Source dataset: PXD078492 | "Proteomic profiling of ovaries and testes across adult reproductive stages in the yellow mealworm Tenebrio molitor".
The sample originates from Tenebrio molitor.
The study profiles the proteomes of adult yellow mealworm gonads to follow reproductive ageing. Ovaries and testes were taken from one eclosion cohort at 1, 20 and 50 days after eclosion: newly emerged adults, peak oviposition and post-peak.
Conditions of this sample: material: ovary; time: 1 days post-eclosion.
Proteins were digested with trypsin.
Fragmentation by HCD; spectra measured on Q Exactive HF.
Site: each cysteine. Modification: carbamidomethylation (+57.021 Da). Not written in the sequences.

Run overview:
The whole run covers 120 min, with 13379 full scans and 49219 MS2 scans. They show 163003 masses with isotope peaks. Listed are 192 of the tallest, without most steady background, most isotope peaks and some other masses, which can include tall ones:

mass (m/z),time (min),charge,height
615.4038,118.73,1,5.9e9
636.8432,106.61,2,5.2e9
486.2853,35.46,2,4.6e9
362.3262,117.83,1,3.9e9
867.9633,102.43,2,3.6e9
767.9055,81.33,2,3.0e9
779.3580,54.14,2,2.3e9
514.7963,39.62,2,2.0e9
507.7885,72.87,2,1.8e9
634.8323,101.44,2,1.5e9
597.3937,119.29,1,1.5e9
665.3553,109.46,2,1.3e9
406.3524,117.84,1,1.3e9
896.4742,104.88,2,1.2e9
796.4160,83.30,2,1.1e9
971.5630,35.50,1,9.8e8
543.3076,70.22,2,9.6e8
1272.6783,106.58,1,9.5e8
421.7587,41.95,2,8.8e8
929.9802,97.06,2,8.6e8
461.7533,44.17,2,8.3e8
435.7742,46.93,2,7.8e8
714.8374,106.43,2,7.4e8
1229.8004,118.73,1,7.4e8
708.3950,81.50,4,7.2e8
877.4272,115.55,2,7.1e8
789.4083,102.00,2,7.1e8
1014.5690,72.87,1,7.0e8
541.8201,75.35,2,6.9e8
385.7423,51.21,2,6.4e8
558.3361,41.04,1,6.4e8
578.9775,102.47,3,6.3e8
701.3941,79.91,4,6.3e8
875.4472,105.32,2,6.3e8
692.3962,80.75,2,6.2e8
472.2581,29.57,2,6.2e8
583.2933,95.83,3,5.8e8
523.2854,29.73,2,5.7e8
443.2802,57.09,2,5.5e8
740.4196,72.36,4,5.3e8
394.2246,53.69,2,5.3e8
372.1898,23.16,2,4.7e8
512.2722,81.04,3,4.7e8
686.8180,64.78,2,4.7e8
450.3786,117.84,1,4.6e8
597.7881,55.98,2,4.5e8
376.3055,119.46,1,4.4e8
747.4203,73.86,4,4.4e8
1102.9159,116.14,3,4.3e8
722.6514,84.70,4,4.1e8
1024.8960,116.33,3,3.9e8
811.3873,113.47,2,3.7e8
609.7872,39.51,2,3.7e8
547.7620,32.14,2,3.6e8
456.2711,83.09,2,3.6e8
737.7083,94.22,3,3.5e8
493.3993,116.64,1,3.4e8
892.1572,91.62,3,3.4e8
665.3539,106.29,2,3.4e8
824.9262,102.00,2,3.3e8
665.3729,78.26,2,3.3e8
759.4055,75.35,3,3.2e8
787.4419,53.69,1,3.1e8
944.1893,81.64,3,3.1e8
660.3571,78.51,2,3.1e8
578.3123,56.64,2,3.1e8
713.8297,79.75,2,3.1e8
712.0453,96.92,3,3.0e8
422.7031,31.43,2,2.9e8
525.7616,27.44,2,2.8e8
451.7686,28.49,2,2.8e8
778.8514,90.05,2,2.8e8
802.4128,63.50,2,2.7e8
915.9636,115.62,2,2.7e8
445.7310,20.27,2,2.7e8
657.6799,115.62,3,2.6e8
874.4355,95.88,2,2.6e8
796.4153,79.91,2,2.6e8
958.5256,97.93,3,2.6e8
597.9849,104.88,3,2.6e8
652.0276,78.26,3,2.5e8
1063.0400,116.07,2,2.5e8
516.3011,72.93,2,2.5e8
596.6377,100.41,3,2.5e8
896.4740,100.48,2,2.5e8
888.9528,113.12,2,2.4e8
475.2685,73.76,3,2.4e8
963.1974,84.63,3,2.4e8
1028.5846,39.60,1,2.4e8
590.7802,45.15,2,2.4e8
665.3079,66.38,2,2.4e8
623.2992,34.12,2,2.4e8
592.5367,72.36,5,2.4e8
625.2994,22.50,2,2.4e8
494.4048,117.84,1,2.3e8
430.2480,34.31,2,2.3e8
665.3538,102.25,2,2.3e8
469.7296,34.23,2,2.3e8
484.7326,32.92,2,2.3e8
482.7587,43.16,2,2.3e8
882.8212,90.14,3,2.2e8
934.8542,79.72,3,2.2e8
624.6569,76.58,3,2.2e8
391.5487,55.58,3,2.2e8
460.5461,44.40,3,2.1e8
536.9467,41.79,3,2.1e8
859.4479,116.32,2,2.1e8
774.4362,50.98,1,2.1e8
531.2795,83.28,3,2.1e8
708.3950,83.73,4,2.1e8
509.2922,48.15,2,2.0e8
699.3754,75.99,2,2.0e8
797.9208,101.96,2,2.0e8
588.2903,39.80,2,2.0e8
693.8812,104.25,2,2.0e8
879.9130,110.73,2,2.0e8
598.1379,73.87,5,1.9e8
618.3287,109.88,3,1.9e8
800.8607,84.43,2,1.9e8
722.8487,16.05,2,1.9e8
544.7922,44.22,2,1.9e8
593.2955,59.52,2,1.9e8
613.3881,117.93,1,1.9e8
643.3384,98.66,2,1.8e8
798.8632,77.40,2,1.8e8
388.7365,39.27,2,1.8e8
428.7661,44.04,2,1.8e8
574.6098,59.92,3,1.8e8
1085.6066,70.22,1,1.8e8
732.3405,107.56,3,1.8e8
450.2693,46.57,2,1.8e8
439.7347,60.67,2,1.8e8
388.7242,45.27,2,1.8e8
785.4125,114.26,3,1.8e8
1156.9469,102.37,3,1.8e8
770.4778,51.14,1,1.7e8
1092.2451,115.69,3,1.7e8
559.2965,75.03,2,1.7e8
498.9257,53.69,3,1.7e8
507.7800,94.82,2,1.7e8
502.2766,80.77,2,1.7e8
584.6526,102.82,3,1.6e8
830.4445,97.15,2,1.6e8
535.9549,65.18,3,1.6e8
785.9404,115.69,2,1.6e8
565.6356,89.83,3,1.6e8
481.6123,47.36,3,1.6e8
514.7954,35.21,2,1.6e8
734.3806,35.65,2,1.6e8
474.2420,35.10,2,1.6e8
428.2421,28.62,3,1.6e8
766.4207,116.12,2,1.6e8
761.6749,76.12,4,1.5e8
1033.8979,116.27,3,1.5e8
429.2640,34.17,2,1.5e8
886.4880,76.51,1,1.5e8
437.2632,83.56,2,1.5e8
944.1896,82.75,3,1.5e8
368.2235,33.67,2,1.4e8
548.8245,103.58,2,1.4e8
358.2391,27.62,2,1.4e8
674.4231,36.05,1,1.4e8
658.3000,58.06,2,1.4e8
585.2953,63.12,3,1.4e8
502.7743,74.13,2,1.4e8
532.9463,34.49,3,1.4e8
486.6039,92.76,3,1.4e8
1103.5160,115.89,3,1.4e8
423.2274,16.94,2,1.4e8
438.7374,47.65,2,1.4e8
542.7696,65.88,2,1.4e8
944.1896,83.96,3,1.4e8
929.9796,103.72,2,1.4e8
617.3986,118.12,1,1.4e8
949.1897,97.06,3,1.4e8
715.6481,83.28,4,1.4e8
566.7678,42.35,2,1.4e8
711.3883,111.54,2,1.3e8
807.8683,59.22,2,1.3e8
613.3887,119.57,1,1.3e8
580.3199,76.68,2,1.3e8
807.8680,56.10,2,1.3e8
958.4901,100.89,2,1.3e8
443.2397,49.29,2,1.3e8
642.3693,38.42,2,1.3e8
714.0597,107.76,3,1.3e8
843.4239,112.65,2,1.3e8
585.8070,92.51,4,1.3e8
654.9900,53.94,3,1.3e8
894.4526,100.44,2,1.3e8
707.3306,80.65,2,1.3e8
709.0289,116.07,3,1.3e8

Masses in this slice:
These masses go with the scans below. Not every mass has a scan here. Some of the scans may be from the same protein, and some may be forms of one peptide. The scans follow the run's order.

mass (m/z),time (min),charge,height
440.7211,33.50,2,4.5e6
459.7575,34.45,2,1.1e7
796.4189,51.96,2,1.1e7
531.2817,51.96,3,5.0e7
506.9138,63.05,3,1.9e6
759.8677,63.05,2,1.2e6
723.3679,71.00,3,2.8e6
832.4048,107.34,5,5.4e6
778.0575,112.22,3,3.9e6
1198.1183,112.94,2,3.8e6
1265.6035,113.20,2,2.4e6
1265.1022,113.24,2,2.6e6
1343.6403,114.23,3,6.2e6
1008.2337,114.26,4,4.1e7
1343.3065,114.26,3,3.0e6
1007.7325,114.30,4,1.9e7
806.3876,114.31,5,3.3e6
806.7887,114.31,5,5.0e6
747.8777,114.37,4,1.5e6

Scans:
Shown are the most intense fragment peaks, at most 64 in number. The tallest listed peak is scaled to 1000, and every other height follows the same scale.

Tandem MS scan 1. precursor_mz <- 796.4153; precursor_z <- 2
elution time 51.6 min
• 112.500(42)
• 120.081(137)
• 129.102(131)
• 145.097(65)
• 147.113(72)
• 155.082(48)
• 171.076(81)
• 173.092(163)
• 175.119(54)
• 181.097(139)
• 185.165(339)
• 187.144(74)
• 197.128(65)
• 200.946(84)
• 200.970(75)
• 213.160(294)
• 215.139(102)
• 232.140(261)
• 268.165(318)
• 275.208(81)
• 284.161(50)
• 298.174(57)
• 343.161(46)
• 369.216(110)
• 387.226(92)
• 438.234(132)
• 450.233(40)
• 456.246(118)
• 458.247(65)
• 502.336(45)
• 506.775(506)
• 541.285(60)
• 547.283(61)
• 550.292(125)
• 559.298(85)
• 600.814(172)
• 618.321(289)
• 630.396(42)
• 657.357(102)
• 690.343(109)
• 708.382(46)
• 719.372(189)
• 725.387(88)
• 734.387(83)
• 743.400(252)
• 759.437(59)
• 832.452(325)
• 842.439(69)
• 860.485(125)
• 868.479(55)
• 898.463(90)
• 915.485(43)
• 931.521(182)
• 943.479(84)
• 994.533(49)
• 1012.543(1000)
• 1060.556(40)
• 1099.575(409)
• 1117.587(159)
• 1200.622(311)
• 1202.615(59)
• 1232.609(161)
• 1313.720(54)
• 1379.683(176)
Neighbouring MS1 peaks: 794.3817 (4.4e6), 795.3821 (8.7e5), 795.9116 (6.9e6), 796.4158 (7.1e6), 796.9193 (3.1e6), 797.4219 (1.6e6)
Ion assignments:
* 147.113 = y1
* 275.208 = y2
* 502.336 = y4
* 630.396 = y5
* 759.437 = y6
* 860.485 = y7
* 931.521 = y8
* 1060.556 = y9
* 1117.587 = y10
* 559.298 = y10(2+)
* 1232.609 = y11
* 1379.683 = y12
* 690.343 = y12(2+)
* 213.160 = b2
* 129.102 = y1-H2O
* 1099.575 = y10-H2O
* 550.292 = y10-H2O(2+)
* 185.165 = a2
* 120.081 = F immonium
Top hit: VLFDGEATEQNIKK, probable, 90%

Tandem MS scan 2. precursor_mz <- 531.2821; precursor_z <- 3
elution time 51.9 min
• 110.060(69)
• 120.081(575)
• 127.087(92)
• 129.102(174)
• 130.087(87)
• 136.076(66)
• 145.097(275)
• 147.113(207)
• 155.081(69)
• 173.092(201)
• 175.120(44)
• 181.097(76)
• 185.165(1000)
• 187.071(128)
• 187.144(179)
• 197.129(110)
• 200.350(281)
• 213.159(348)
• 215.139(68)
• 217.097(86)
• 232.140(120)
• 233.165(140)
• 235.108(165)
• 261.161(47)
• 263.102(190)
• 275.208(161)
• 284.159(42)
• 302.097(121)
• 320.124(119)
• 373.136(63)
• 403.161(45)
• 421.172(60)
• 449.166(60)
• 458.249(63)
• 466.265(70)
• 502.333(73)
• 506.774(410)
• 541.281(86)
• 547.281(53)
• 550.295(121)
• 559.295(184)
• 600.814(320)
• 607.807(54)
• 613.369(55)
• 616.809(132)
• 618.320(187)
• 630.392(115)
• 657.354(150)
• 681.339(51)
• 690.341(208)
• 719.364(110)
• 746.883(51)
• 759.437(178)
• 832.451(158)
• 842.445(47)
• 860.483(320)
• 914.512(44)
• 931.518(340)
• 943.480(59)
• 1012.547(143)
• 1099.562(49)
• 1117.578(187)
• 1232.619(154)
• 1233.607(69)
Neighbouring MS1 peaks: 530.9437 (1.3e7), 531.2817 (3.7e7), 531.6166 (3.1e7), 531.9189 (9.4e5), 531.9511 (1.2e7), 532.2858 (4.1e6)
Same neutral mass as scan 1, at another charge and at about the same time. Recurring here: that scan's y5, y6, y7, y8, y10, y10(2+), y11 and y12(2+).
Ion assignments:
* 147.113 = y1
* 275.208 = y2
* 502.333 = y4
* 630.392 = y5
* 759.437 = y6
* 860.483 = y7
* 931.518 = y8
* 466.265 = y8(2+)
* 1117.578 = y10
* 559.295 = y10(2+)
* 1232.619 = y11
* 616.809 = y11(2+)
* 690.341 = y12(2+)
* 746.883 = y13(2+)
* 213.159 = b2
* 129.102 = y1-H2O
* 130.087 = y1-NH3
* 613.369 = y5-NH3
* 1099.562 = y10-H2O
* 550.295 = y10-H2O(2+)
* 607.807 = y11-H2O(2+)
* 681.339 = y12-H2O(2+)
* 185.165 = a2
* 145.097 = internal AT-CO
* 155.081 = internal AT-H2O
* 173.092 = internal AT
* 187.071 = internal GE
* 233.165 = internal LF-CO
* 235.108 = internal FD-CO
* 261.161 = internal LF
* 263.102 = internal FD
* 302.097 = internal DGE
* 320.124 = internal FDG
* 373.136 = internal DGEA
* 449.166 = internal FDGE
* 120.081 = F immonium
Top hit: VLFDGEATEQNIKK, secure, 99%

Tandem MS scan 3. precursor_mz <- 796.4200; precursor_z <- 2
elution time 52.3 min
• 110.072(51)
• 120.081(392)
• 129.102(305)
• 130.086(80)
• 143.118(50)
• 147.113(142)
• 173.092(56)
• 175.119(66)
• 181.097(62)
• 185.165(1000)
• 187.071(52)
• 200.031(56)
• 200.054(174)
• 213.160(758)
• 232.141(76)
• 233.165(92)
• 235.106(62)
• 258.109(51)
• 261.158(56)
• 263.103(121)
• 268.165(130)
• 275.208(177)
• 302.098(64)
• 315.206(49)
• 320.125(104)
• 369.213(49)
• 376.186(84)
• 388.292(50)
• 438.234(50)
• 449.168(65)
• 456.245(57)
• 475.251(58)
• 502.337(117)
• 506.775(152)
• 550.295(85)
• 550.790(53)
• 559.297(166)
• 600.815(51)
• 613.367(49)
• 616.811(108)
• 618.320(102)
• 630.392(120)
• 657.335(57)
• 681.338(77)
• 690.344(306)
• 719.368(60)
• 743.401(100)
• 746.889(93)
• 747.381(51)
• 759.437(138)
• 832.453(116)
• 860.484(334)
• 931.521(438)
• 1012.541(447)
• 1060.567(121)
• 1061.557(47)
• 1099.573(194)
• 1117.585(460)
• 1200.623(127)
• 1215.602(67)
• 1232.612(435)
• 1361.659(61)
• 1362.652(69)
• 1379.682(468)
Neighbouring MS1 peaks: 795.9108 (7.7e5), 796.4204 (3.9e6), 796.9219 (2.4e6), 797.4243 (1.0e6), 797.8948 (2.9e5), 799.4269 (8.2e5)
The same neutral mass as scan 2, at another charge and at about the same time. The peaks in common include that scan's y7, y8, y10, y10(2+), y11, y11(2+), y12(2+) and y13(2+).
Ion assignments:
* 147.113 = y1
* 275.208 = y2
* 388.292 = y3
* 502.337 = y4
* 630.392 = y5
* 759.437 = y6
* 860.484 = y7
* 931.521 = y8
* 1060.567 = y9
* 1117.585 = y10
* 559.297 = y10(2+)
* 1232.612 = y11
* 616.811 = y11(2+)
* 1379.682 = y12
* 690.344 = y12(2+)
* 746.889 = y13(2+)
* 213.160 = b2
* 475.251 = b4
* 129.102 = y1-H2O
* 130.086 = y1-NH3
* 613.367 = y5-NH3
* 1099.573 = y10-H2O
* 550.295 = y10-H2O(2+)
* 1361.659 = y12-H2O
* 1362.652 = y12-NH3
* 681.338 = y12-H2O(2+)
* 185.165 = a2
* 173.092 = internal AT
* 187.071 = internal GE
* 233.165 = internal LF-CO
* 235.106 = internal FD-CO
* 258.109 = internal EQ
* 261.158 = internal LF
* 263.103 = internal FD
* 302.098 = internal DGE
* 320.125 = internal FDG
* 376.186 = internal LFD
* 449.168 = internal FDGE
* 120.081 = F immonium
Top hit: VLFDGEATEQNIKK, secure, 99%

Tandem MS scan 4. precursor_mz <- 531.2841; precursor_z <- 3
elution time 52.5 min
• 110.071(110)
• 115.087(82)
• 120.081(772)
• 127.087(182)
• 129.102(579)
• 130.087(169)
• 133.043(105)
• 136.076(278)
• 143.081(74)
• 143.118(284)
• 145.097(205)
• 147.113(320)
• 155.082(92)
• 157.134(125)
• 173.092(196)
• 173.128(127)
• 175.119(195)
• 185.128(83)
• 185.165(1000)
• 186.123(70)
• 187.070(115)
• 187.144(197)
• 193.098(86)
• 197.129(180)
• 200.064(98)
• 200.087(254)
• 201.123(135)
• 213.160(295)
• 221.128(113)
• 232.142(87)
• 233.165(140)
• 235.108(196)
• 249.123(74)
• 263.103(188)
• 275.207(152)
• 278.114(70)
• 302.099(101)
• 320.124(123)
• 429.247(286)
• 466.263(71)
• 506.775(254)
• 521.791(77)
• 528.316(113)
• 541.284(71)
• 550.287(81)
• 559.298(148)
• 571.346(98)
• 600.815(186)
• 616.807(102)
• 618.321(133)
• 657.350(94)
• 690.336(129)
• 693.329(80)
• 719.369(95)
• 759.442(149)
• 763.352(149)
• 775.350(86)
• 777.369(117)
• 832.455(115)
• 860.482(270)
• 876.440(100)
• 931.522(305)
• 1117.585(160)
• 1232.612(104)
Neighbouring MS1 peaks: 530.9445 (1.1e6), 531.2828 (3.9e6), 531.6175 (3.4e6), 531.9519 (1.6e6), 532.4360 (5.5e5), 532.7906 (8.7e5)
Same neutral mass as scan 3, in a different charge state and at about the same time. Shared peaks include that scan's y6, y7, y8, y10, y10(2+), y11, y11(2+) and y12(2+).
Ion assignments:
* 147.113 = y1
* 275.207 = y2
* 759.442 = y6
* 860.482 = y7
* 931.522 = y8
* 466.263 = y8(2+)
* 1117.585 = y10
* 559.298 = y10(2+)
* 1232.612 = y11
* 616.807 = y11(2+)
* 690.336 = y12(2+)
* 213.160 = b2
* 129.102 = y1-H2O
* 130.087 = y1-NH3
* 550.287 = y10-H2O(2+)
* 185.165 = a2
* 302.099 = internal DGE
* 320.124 = internal FDG
* 120.081 = F immonium
Top hit: VLFDGEATEQNIKK, secure, 99%

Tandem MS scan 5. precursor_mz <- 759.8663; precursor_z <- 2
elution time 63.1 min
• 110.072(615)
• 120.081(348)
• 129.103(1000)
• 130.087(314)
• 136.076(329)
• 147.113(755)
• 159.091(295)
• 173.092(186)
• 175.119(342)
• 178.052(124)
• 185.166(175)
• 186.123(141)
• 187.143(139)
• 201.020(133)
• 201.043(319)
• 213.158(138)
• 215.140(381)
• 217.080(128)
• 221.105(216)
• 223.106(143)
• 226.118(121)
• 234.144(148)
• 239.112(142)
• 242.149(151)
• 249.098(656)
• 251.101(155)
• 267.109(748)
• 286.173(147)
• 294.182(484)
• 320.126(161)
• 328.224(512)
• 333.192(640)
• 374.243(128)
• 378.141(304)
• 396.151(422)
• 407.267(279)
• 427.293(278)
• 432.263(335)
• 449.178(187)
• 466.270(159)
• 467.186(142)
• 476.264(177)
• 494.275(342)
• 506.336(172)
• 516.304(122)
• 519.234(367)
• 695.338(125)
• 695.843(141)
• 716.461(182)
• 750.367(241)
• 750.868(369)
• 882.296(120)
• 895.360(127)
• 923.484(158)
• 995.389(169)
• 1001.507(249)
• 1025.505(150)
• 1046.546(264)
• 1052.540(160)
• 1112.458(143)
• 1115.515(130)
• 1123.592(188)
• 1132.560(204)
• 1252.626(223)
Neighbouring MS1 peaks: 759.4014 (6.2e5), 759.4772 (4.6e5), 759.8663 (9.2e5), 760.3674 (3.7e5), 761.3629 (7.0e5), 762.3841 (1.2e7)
Ion assignments:
* 147.113 = y1
* 294.182 = y2
* 407.267 = y3
* 506.336 = y4
* 1052.540 = y9
* 1123.592 = y10
* 1252.626 = y11
* 695.338 = y12(2+)
* 267.109 = b2
* 396.151 = b3
* 467.186 = b4
* 1112.458 = b10
* 129.103 = y1-H2O
* 130.087 = y1-NH3
* 249.098 = b2-H2O
* 378.141 = b3-H2O
* 449.178 = b4-H2O
* 882.296 = b8-H2O
* 995.389 = b9-H2O
* 239.112 = a2
* 750.868 = prec-H2O(2+)
* 185.166 = internal IV-CO
* 213.158 = internal IV
* 110.072 = H immonium
* 120.081 = F immonium
* 695.843 = y12(2+) iso1
Top hit: EHEAECGSIVLFK, secure, 99%

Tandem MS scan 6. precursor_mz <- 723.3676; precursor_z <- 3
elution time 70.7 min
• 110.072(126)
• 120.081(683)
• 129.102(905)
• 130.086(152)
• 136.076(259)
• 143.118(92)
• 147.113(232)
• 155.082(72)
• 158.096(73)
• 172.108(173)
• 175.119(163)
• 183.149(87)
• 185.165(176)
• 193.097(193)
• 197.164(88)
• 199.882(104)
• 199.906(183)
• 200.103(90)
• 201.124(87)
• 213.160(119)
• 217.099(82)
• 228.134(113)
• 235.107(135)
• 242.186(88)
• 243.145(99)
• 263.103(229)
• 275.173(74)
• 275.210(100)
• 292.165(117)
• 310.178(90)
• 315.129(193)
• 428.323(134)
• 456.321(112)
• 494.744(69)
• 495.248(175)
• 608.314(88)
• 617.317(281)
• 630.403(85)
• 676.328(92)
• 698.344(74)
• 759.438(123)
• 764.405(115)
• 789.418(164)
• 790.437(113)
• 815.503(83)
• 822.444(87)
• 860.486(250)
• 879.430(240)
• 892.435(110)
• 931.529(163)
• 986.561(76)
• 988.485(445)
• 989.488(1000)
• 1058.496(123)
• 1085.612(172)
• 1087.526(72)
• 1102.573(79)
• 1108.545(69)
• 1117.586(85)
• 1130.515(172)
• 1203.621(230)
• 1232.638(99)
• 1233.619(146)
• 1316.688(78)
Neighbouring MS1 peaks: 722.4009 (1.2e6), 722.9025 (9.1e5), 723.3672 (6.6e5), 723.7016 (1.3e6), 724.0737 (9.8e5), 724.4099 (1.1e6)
Compared with scan 4, this peptide measures about 576.25 Da heavier. Recurring here: scan 4's y1, y2, y6, y7, y8 and y10. Shifted by that mass: that scan's b2 to 789.418 (b7 here).
Ion assignments:
* 147.113 = y1
* 275.210 = y2
* 630.403 = y5
* 759.438 = y6
* 860.486 = y7
* 931.529 = y8
* 1117.586 = y10
* 263.103 = b2
* 676.328 = b6
* 789.418 = b7
* 1108.545 = b10
* 129.102 = y1-H2O
* 130.086 = y1-NH3
* 235.107 = a2
* 120.081 = F immonium
Top hit: FDEGKVLFDGEATEQNIKK, secure, 99%

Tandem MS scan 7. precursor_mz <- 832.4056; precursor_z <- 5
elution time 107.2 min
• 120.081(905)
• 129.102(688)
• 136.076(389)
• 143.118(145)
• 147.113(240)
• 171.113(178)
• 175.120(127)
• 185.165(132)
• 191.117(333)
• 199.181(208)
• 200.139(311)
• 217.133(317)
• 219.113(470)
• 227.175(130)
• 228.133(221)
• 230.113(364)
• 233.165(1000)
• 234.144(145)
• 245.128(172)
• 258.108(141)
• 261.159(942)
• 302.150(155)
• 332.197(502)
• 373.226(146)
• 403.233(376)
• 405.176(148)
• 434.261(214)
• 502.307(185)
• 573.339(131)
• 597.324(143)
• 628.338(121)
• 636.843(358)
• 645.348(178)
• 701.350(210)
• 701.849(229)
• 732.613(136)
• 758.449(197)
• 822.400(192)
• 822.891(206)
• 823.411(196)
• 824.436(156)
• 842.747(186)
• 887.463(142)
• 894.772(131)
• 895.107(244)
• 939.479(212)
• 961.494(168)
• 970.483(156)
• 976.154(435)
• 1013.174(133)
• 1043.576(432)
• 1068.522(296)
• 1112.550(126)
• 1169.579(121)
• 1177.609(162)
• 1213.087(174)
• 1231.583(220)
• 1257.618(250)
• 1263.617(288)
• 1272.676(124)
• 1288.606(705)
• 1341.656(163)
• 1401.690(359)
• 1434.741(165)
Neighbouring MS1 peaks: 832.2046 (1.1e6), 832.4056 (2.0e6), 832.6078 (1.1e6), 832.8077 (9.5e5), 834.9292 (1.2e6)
Ion assignments:
* 147.113 = y1
* 961.494 = y16(2+)
* 1169.579 = y20(2+)
* 1213.087 = y21(2+)
* 1263.617 = y22(2+)
* 842.747 = y22(3+)
* 1341.656 = y24(2+)
* 894.772 = y24(3+)
* 976.154 = y26(3+)
* 219.113 = b2
* 332.197 = b3
* 403.233 = b4
* 502.307 = b5
* 573.339 = b6
* 129.102 = y1-H2O
* 191.117 = a2
* 302.150 = internal PFG
* 120.081 = F immonium
* 895.107 = y24(3+) iso1
Top hit: AFLAVAANNDDQPFGVTSDDSVFKEHEAECGSIVLFKK via the M+2 peak, favoured, 75%; else AFLAVAAN[Deamidated]NDDQPFGVTSDDSVFKEHEAECGSIVLFKK via the M+1 peak, outside chance, 5%; else AFLAVAANN[Deamidated]DDQPFGVTSDDSVFKEHEAECGSIVLFKK via the M+1 peak, outside chance, 5%

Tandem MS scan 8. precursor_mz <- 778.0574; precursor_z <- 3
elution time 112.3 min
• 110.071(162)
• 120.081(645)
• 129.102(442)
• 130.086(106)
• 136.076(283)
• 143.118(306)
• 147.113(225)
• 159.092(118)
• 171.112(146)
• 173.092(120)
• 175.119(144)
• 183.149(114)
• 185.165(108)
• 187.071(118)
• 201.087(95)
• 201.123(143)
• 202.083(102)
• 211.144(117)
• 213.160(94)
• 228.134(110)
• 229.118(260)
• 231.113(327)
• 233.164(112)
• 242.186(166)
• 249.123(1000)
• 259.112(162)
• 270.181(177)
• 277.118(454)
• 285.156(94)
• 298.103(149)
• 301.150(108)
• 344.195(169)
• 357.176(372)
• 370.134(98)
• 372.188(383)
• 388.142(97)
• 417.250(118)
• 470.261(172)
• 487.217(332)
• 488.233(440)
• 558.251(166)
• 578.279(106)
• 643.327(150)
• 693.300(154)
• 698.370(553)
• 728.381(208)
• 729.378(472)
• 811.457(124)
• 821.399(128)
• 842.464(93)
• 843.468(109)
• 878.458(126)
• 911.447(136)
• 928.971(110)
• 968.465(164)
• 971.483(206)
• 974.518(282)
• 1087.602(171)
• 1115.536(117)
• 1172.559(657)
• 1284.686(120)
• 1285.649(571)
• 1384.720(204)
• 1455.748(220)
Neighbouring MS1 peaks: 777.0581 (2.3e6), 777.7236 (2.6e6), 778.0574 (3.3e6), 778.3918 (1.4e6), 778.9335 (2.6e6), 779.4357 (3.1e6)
Ion assignments:
* 147.113 = y1
* 578.279 = y5
* 693.300 = y6
* 821.399 = y7
* 968.465 = y8
* 1115.536 = y9
* 1172.559 = y10
* 1285.649 = y11
* 643.327 = y11(2+)
* 1384.720 = y12
* 1455.748 = y13
* 728.381 = y13(2+)
* 878.458 = y16(2+)
* 971.483 = y18(2+)
* 277.118 = b2
* 129.102 = y1-H2O
* 130.086 = y1-NH3
* 372.188 = b3-H2O
* 487.217 = b4-H2O
* 558.251 = b5-H2O
* 249.123 = a2
* 143.118 = internal VA-CO
* 171.112 = internal VA
* 185.165 = internal VI-CO
* 187.071 = internal DA
* 201.123 = internal ID-CO
* 202.083 = internal SN
* 213.160 = internal VI
* 229.118 = internal ID
* 270.181 = internal VAV
* 285.156 = internal NVA
* 301.150 = internal SNV
* 417.250 = internal VIGF
* 120.081 = F immonium
Top hit: EFIDASNVAVIGFFKDQTSDK via the M+1 peak, secure, 99%

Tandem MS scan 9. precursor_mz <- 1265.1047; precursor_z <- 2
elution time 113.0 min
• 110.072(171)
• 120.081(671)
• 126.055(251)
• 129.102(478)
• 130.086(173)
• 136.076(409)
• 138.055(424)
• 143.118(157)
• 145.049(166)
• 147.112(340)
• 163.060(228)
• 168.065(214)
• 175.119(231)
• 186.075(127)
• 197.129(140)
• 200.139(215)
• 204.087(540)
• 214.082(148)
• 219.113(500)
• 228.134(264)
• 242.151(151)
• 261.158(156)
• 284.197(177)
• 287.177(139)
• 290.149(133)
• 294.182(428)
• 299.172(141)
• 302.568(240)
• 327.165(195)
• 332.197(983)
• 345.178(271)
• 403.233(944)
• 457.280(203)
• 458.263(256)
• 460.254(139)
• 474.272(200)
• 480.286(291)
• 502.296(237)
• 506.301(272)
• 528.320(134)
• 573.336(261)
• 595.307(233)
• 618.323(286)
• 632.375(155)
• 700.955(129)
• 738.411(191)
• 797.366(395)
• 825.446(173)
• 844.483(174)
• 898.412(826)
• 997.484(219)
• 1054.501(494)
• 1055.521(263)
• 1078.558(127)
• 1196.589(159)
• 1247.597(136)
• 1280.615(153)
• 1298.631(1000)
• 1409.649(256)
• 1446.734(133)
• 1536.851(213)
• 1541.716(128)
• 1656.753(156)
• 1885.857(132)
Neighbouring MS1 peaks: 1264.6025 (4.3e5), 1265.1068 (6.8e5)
Ion assignments:
* 147.112 = y1
* 294.182 = y2
* 480.286 = y4
* 595.307 = y5
* 797.366 = y7
* 898.412 = y8
* 997.484 = y9
* 1054.501 = y10
* 1298.631 = y12
* 1541.716 = y14
* 1656.753 = y15
* 219.113 = b2
* 332.197 = b3
* 403.233 = b4
* 502.296 = b5
* 573.336 = b6
* 129.102 = y1-H2O
* 130.086 = y1-NH3
* 1280.615 = y12-H2O
* 1409.649 = y13-NH3
* 242.151 = internal AVA
* 261.158 = internal FL
* 284.197 = internal LAV
* 345.178 = internal GVTS
* 120.081 = F immonium
Top hit: AFLAVAANNDDQPFGVTSDDSVFK via the M+1 peak, secure, 98%

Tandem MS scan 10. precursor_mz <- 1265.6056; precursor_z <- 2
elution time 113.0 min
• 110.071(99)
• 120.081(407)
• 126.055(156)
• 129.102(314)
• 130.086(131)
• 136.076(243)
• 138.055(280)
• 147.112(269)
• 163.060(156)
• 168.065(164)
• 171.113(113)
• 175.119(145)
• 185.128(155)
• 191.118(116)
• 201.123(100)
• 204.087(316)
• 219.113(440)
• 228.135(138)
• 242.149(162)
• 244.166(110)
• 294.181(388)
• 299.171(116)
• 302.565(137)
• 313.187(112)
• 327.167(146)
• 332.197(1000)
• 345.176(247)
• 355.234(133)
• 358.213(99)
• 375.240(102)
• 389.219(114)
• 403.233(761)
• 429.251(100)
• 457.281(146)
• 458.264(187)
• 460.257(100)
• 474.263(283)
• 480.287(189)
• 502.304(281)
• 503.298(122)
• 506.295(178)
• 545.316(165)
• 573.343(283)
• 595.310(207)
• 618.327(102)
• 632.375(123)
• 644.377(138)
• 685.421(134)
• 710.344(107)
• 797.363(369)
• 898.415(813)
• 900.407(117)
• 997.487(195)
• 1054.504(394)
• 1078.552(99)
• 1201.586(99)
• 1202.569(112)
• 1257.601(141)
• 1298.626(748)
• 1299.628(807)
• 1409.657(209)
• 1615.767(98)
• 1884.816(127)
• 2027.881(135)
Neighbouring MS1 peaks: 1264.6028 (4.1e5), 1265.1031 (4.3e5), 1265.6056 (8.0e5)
Ion assignments:
* 147.112 = y1
* 294.181 = y2
* 480.287 = y4
* 595.310 = y5
* 710.344 = y6
* 797.363 = y7
* 898.415 = y8
* 997.487 = y9
* 1054.504 = y10
* 1201.586 = y11
* 1298.626 = y12
* 1884.816 = y17
* 219.113 = b2
* 332.197 = b3
* 403.233 = b4
* 502.304 = b5
* 573.343 = b6
* 644.377 = b7
* 129.102 = y1-H2O
* 130.086 = y1-NH3
* 375.240 = y3-H2O
* 1409.657 = y13-NH3
* 191.118 = a2
* 171.113 = internal AV
* 185.128 = internal LA
* 201.123 = internal VT
* 242.149 = internal AVA
* 313.187 = internal AVAA
* 345.176 = internal GVTS
* 355.234 = internal LAVA
* 120.081 = F immonium
* 1299.628 = y12 iso1
Top hit: AFLAVAANNDDQPFGVTSDDSVFK via the M+2 peak, secure, 98%

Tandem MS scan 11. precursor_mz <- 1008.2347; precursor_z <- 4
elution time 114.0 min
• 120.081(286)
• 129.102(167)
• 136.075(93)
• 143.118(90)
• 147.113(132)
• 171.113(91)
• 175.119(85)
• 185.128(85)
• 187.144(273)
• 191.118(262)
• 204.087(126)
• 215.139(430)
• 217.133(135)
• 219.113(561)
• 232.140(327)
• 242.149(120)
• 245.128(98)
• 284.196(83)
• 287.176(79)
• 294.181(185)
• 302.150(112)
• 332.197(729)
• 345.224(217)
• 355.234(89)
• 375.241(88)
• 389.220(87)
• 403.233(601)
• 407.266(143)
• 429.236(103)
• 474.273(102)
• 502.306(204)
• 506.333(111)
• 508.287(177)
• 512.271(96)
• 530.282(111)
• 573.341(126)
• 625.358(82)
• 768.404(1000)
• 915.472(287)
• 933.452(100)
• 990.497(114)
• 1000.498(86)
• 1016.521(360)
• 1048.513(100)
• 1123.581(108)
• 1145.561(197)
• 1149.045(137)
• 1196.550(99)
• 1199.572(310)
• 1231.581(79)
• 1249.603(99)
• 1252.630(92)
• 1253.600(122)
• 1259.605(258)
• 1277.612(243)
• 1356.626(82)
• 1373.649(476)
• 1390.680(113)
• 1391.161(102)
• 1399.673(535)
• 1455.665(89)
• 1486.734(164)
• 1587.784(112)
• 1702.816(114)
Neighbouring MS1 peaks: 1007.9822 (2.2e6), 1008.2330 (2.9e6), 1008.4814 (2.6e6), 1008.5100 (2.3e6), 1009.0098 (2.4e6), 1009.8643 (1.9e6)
Ion assignments:
* 147.113 = y1
* 294.181 = y2
* 407.266 = y3
* 506.333 = y4
* 1123.581 = y10
* 1252.630 = y11
* 990.497 = y17(2+)
* 1149.045 = y20(2+)
* 1199.572 = y21(2+)
* 1277.612 = y23(2+)
* 1399.673 = y25(2+)
* 933.452 = y25(3+)
* 219.113 = b2
* 332.197 = b3
* 403.233 = b4
* 502.306 = b5
* 573.341 = b6
* 129.102 = y1-H2O
* 1390.680 = y25-H2O(2+)
* 1391.161 = y25-NH3(2+)
* 191.118 = a2
* 375.241 = a4
* 143.118 = internal AV-CO
* 171.113 = internal AV
* 185.128 = internal LA
* 217.133 = internal PF-CO
* 242.149 = internal AVA
* 245.128 = internal PF
* 284.196 = internal LAV
* 302.150 = internal PFG
* 355.234 = internal LAVA
* 120.081 = F immonium
Top hit: AFLAVAANNDDQPFGVTSDDSVFKEHEAECGSIVLFK via the M+2 peak, probable, 85%

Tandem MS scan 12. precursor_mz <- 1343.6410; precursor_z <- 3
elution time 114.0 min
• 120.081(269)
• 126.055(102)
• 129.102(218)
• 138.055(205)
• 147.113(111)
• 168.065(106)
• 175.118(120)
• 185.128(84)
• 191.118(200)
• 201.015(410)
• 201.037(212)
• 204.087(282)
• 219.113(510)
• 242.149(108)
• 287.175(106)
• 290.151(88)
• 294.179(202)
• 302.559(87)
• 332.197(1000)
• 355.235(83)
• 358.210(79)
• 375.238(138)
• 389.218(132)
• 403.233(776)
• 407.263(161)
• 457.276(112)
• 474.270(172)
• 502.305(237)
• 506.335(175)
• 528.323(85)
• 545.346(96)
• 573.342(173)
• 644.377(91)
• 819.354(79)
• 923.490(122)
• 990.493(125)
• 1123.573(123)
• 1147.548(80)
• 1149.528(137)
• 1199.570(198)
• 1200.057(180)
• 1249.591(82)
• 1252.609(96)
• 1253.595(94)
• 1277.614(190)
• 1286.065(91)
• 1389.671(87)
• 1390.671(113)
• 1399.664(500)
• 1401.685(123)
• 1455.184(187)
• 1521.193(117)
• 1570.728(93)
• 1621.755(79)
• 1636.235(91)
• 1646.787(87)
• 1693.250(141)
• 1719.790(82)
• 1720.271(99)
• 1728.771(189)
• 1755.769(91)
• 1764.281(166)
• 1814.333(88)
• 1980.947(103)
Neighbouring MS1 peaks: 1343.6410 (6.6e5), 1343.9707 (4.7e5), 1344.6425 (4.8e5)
Compared with scan 5, the neutral mass is about 2510.18 Da heavier. Recurring here: that scan's y1, y2, y3, y4, y10 and y11.
Ion assignments:
* 147.113 = y1
* 294.179 = y2
* 407.263 = y3
* 506.335 = y4
* 923.490 = y8
* 1123.573 = y10
* 1252.609 = y11
* 1389.671 = y12
* 990.493 = y17(2+)
* 1199.570 = y21(2+)
* 1277.614 = y23(2+)
* 1399.664 = y25(2+)
* 1521.193 = y27(2+)
* 1636.235 = y29(2+)
* 1693.250 = y30(2+)
* 1728.771 = y31(2+)
* 1764.281 = y32(2+)
* 219.113 = b2
* 332.197 = b3
* 403.233 = b4
* 502.305 = b5
* 573.342 = b6
* 644.377 = b7
* 129.102 = y1-H2O
* 1390.671 = y25-H2O(2+)
* 1455.184 = y26-NH3(2+)
* 1719.790 = y31-H2O(2+)
* 1720.271 = y31-NH3(2+)
* 1755.769 = y32-NH3(2+)
* 191.118 = a2
* 375.238 = a4
* 185.128 = internal LA
* 242.149 = internal AVA
* 355.235 = internal LAVA
* 120.081 = F immonium
Top hit: AFLAVAANN[Deamidated]DDQPFGVTSDDSVFKEHEAECGSIVLFK, favoured, 75%; else AFLAVAAN[Deamidated]NDDQPFGVTSDDSVFKEHEAECGSIVLFK, outside chance, 5%; else AFLAVAANNDDQ[Deamidated]PFGVTSDDSVFKEHEAECGSIVLFK, outside chance, 5%

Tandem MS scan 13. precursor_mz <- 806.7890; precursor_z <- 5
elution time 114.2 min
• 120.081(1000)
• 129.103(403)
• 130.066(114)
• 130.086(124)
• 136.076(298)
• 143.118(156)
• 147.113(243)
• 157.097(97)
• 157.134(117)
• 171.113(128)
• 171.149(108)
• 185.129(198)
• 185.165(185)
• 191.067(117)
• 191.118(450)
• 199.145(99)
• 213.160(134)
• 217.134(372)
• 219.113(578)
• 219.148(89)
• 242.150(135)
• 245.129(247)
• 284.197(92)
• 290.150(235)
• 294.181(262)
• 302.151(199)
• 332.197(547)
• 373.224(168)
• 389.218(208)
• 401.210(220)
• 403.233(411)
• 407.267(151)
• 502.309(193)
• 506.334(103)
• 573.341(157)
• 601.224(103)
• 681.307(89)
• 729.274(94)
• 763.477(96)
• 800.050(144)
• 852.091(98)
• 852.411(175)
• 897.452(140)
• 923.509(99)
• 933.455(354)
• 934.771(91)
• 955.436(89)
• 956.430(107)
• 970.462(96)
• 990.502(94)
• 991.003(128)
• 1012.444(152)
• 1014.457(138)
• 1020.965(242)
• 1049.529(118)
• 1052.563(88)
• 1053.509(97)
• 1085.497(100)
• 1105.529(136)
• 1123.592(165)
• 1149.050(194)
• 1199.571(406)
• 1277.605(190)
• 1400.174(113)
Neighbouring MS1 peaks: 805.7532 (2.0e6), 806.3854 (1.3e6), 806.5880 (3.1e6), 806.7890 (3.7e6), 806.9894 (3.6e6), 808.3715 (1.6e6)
Ion assignments:
* 147.113 = y1
* 294.181 = y2
* 407.267 = y3
* 506.334 = y4
* 763.477 = y7
* 923.509 = y8
* 1052.563 = y9
* 1123.592 = y10
* 897.452 = y15(2+)
* 990.502 = y17(2+)
* 1105.529 = y19(2+)
* 1149.050 = y20(2+)
* 1199.571 = y21(2+)
* 800.050 = y21(3+)
* 1277.605 = y23(2+)
* 852.091 = y23(3+)
* 933.455 = y25(3+)
* 219.113 = b2
* 332.197 = b3
* 403.233 = b4
* 502.309 = b5
* 573.341 = b6
* 129.103 = y1-H2O
* 130.086 = y1-NH3
* 970.462 = b10-NH3
* 1085.497 = b11-NH3
* 191.118 = a2
* 143.118 = internal AV-CO
* 157.097 = internal GV
* 157.134 = internal LA-CO
* 171.113 = internal AV
* 185.129 = internal LA
* 185.165 = internal IV-CO
* 213.160 = internal IV
* 217.134 = internal PF-CO
* 242.150 = internal AVA
* 245.129 = internal PF
* 284.197 = internal LAV
* 302.151 = internal PFG
* 120.081 = F immonium
* 991.003 = y17(2+) iso1
Top hit: AFLAVAANNDDQPFGVTSDDSVFKEHEAECGSIVLFK via the M+2 peak, probable, 95%

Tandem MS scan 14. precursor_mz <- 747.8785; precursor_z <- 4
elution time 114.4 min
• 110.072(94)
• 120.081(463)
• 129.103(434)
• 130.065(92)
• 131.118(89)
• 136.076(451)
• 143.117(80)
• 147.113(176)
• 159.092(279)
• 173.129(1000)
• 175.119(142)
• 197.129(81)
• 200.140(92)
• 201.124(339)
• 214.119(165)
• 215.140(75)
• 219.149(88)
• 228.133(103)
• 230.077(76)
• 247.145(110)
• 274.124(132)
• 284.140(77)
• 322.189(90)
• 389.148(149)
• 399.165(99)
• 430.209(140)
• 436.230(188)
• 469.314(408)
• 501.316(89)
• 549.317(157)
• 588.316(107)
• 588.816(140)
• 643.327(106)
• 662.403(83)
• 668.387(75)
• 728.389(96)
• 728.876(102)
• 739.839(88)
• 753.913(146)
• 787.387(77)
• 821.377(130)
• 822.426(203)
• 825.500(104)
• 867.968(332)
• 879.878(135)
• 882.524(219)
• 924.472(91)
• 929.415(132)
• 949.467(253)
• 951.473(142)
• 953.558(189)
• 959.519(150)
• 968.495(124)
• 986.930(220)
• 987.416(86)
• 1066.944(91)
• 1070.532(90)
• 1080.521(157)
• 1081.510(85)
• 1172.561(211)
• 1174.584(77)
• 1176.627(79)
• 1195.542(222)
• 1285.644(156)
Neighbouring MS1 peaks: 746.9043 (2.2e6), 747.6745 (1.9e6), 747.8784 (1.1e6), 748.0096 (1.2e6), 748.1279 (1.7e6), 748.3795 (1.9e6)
Ion assignments:
* 147.113 = y1
* 1172.561 = y10
* 1285.644 = y11
* 643.327 = y11(2+)
* 201.124 = b2
* 787.387 = b7
* 129.103 = y1-H2O
* 173.129 = a2
* 120.081 = F immonium
Top hit: TVEEAKEFIDASNVAVIGFFKDQTSDK, uncertain, 60%

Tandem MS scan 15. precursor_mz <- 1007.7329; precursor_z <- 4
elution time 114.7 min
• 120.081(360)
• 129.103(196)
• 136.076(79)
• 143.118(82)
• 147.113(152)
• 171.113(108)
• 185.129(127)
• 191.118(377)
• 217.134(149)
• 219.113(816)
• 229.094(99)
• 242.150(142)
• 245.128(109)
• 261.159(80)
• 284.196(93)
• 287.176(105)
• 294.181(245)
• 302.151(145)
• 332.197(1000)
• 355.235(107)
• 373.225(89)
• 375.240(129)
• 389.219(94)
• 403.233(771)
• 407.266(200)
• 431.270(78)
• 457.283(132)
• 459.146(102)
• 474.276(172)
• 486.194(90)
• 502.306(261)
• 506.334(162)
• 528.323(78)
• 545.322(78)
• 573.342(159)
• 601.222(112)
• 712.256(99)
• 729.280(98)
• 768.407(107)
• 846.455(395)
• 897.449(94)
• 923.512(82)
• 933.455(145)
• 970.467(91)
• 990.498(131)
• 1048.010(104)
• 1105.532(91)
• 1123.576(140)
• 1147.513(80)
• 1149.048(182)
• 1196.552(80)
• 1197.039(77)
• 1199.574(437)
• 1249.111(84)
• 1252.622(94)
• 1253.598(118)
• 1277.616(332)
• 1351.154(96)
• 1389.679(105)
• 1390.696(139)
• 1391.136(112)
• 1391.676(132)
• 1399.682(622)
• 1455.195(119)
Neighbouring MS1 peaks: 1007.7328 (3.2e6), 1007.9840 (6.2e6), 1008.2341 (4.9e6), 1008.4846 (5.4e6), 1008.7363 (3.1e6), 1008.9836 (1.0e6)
Relative to scan 5, the neutral mass is about 2509.18 Da heavier. Recurring here: scan 5's y1, y2, y3, y4, y10 and y11.
Ion assignments:
* 147.113 = y1
* 294.181 = y2
* 407.266 = y3
* 506.334 = y4
* 923.512 = y8
* 1123.576 = y10
* 1252.622 = y11
* 1389.679 = y12
* 897.449 = y15(2+)
* 990.498 = y17(2+)
* 1048.010 = y18(2+)
* 1105.532 = y19(2+)
* 1149.048 = y20(2+)
* 1199.574 = y21(2+)
* 1249.111 = y22(2+)
* 1277.616 = y23(2+)
* 1351.154 = y24(2+)
* 1399.682 = y25(2+)
* 933.455 = y25(3+)
* 219.113 = b2
* 332.197 = b3
* 403.233 = b4
* 502.306 = b5
* 573.342 = b6
* 129.103 = y1-H2O
* 1391.136 = y25-NH3(2+)
* 1455.195 = y26-NH3(2+)
* 970.467 = b10-NH3
* 191.118 = a2
* 375.240 = a4
* 143.118 = internal AV-CO
* 171.113 = internal AV
* 185.129 = internal LA
* 217.134 = internal PF-CO
* 229.094 = internal NN
* 242.150 = internal AVA
* 245.128 = internal PF
* 261.159 = internal FL
* 284.196 = internal LAV
* 302.151 = internal PFG
* 355.235 = internal LAVA
* 459.146 = internal NNDD
* 120.081 = F immonium
Top hit: AFLAVAANNDDQPFGVTSDDSVFKEHEAECGSIVLFK, secure, 99%

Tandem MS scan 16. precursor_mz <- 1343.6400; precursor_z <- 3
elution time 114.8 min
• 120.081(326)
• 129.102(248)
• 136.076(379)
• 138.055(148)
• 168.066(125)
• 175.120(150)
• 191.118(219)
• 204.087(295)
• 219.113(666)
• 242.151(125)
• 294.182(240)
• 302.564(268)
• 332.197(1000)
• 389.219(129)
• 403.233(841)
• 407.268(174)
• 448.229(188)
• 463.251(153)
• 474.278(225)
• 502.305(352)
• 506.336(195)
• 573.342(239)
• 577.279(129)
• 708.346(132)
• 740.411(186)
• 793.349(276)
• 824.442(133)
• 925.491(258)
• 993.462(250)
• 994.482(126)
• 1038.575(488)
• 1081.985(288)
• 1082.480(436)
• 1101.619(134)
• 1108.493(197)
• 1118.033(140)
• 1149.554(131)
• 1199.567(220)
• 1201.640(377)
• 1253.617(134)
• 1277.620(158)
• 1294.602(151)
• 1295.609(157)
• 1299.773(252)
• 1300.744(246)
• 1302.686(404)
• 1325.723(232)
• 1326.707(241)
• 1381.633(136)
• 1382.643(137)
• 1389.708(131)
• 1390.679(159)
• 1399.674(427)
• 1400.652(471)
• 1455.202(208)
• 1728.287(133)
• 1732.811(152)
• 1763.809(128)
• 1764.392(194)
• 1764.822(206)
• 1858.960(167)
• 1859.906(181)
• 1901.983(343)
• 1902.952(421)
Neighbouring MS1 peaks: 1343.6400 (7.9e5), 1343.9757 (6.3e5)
Ion assignments:
* 294.182 = y2
* 407.268 = y3
* 506.336 = y4
* 1389.708 = y12
* 1199.567 = y21(2+)
* 1277.620 = y23(2+)
* 1399.674 = y25(2+)
* 1728.287 = y31(2+)
* 1763.809 = y32(2+)
* 219.113 = b2
* 332.197 = b3
* 403.233 = b4
* 502.305 = b5
* 573.342 = b6
* 129.102 = y1-H2O
* 1390.679 = y25-H2O(2+)
* 1455.202 = y26-NH3(2+)
* 740.411 = b8-H2O
* 191.118 = a2
* 242.151 = internal AVA
* 120.081 = F immonium
Top hit: AFLAVAANNDDQPFGVTSDDSVFKEHEAECGSIVLFK via the M+1 peak, probable, 90%

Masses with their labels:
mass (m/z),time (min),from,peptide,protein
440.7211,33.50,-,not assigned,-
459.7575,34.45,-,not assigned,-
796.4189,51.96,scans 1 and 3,VLFDGEATEQNIKK,Protein disulfide-isomerase (A0A8J6HC11)
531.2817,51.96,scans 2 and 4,VLFDGEATEQNIKK,Protein disulfide-isomerase (A0A8J6HC11)
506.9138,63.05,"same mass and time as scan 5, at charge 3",EHEAECGSIVLFK,Protein disulfide-isomerase (A0A8J6HC11)
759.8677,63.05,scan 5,EHEAECGSIVLFK,Protein disulfide-isomerase (A0A8J6HC11)
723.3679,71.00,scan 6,FDEGKVLFDGEATEQNIKK,Protein disulfide-isomerase (A0A8J6HC11)
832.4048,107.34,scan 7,AFLAVAANNDDQPFGVTSDDSVFKEHEAECGSIVLFKK via the M+2 peak (uncertain),Protein disulfide-isomerase (A0A8J6HC11)
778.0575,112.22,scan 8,EFIDASNVAVIGFFKDQTSDK via the M+1 peak,Protein disulfide-isomerase (A0A8J6HC11)
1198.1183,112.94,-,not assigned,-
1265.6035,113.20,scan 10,AFLAVAANNDDQPFGVTSDDSVFK via the M+2 peak,Protein disulfide-isomerase (A0A8J6HC11)
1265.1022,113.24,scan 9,AFLAVAANNDDQPFGVTSDDSVFK via the M+1 peak,Protein disulfide-isomerase (A0A8J6HC11)
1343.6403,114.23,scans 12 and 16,AFLAVAANNDDQPFGVTSDDSVFKEHEAECGSIVLFK via the M+1 peak,Protein disulfide-isomerase (A0A8J6HC11)
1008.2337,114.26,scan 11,AFLAVAANNDDQPFGVTSDDSVFKEHEAECGSIVLFK via the M+2 peak,Protein disulfide-isomerase (A0A8J6HC11)
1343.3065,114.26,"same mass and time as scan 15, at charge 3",AFLAVAANNDDQPFGVTSDDSVFKEHEAECGSIVLFK,Protein disulfide-isomerase (A0A8J6HC11)
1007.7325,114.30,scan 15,AFLAVAANNDDQPFGVTSDDSVFKEHEAECGSIVLFK,Protein disulfide-isomerase (A0A8J6HC11)
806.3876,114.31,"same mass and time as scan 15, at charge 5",AFLAVAANNDDQPFGVTSDDSVFKEHEAECGSIVLFK,Protein disulfide-isomerase (A0A8J6HC11)
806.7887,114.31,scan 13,AFLAVAANNDDQPFGVTSDDSVFKEHEAECGSIVLFK via the M+2 peak,Protein disulfide-isomerase (A0A8J6HC11)
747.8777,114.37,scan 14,TVEEAKEFIDASNVAVIGFFKDQTSDK (uncertain),"Protein disulfide-isomerase (A0A8J6HC11), if the peptide is right"

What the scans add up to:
- Scans 1, 2, 3, 4, 5, 6, 7, 8, 9, 10, 11, 12, 13, 15 and 16: 7 peptides of Protein disulfide-isomerase (GEV33_011482, A0A8J6HC11). These scans cover residues 148-168 and 171-227 of its 498 residues. Scan 14 may belong here too.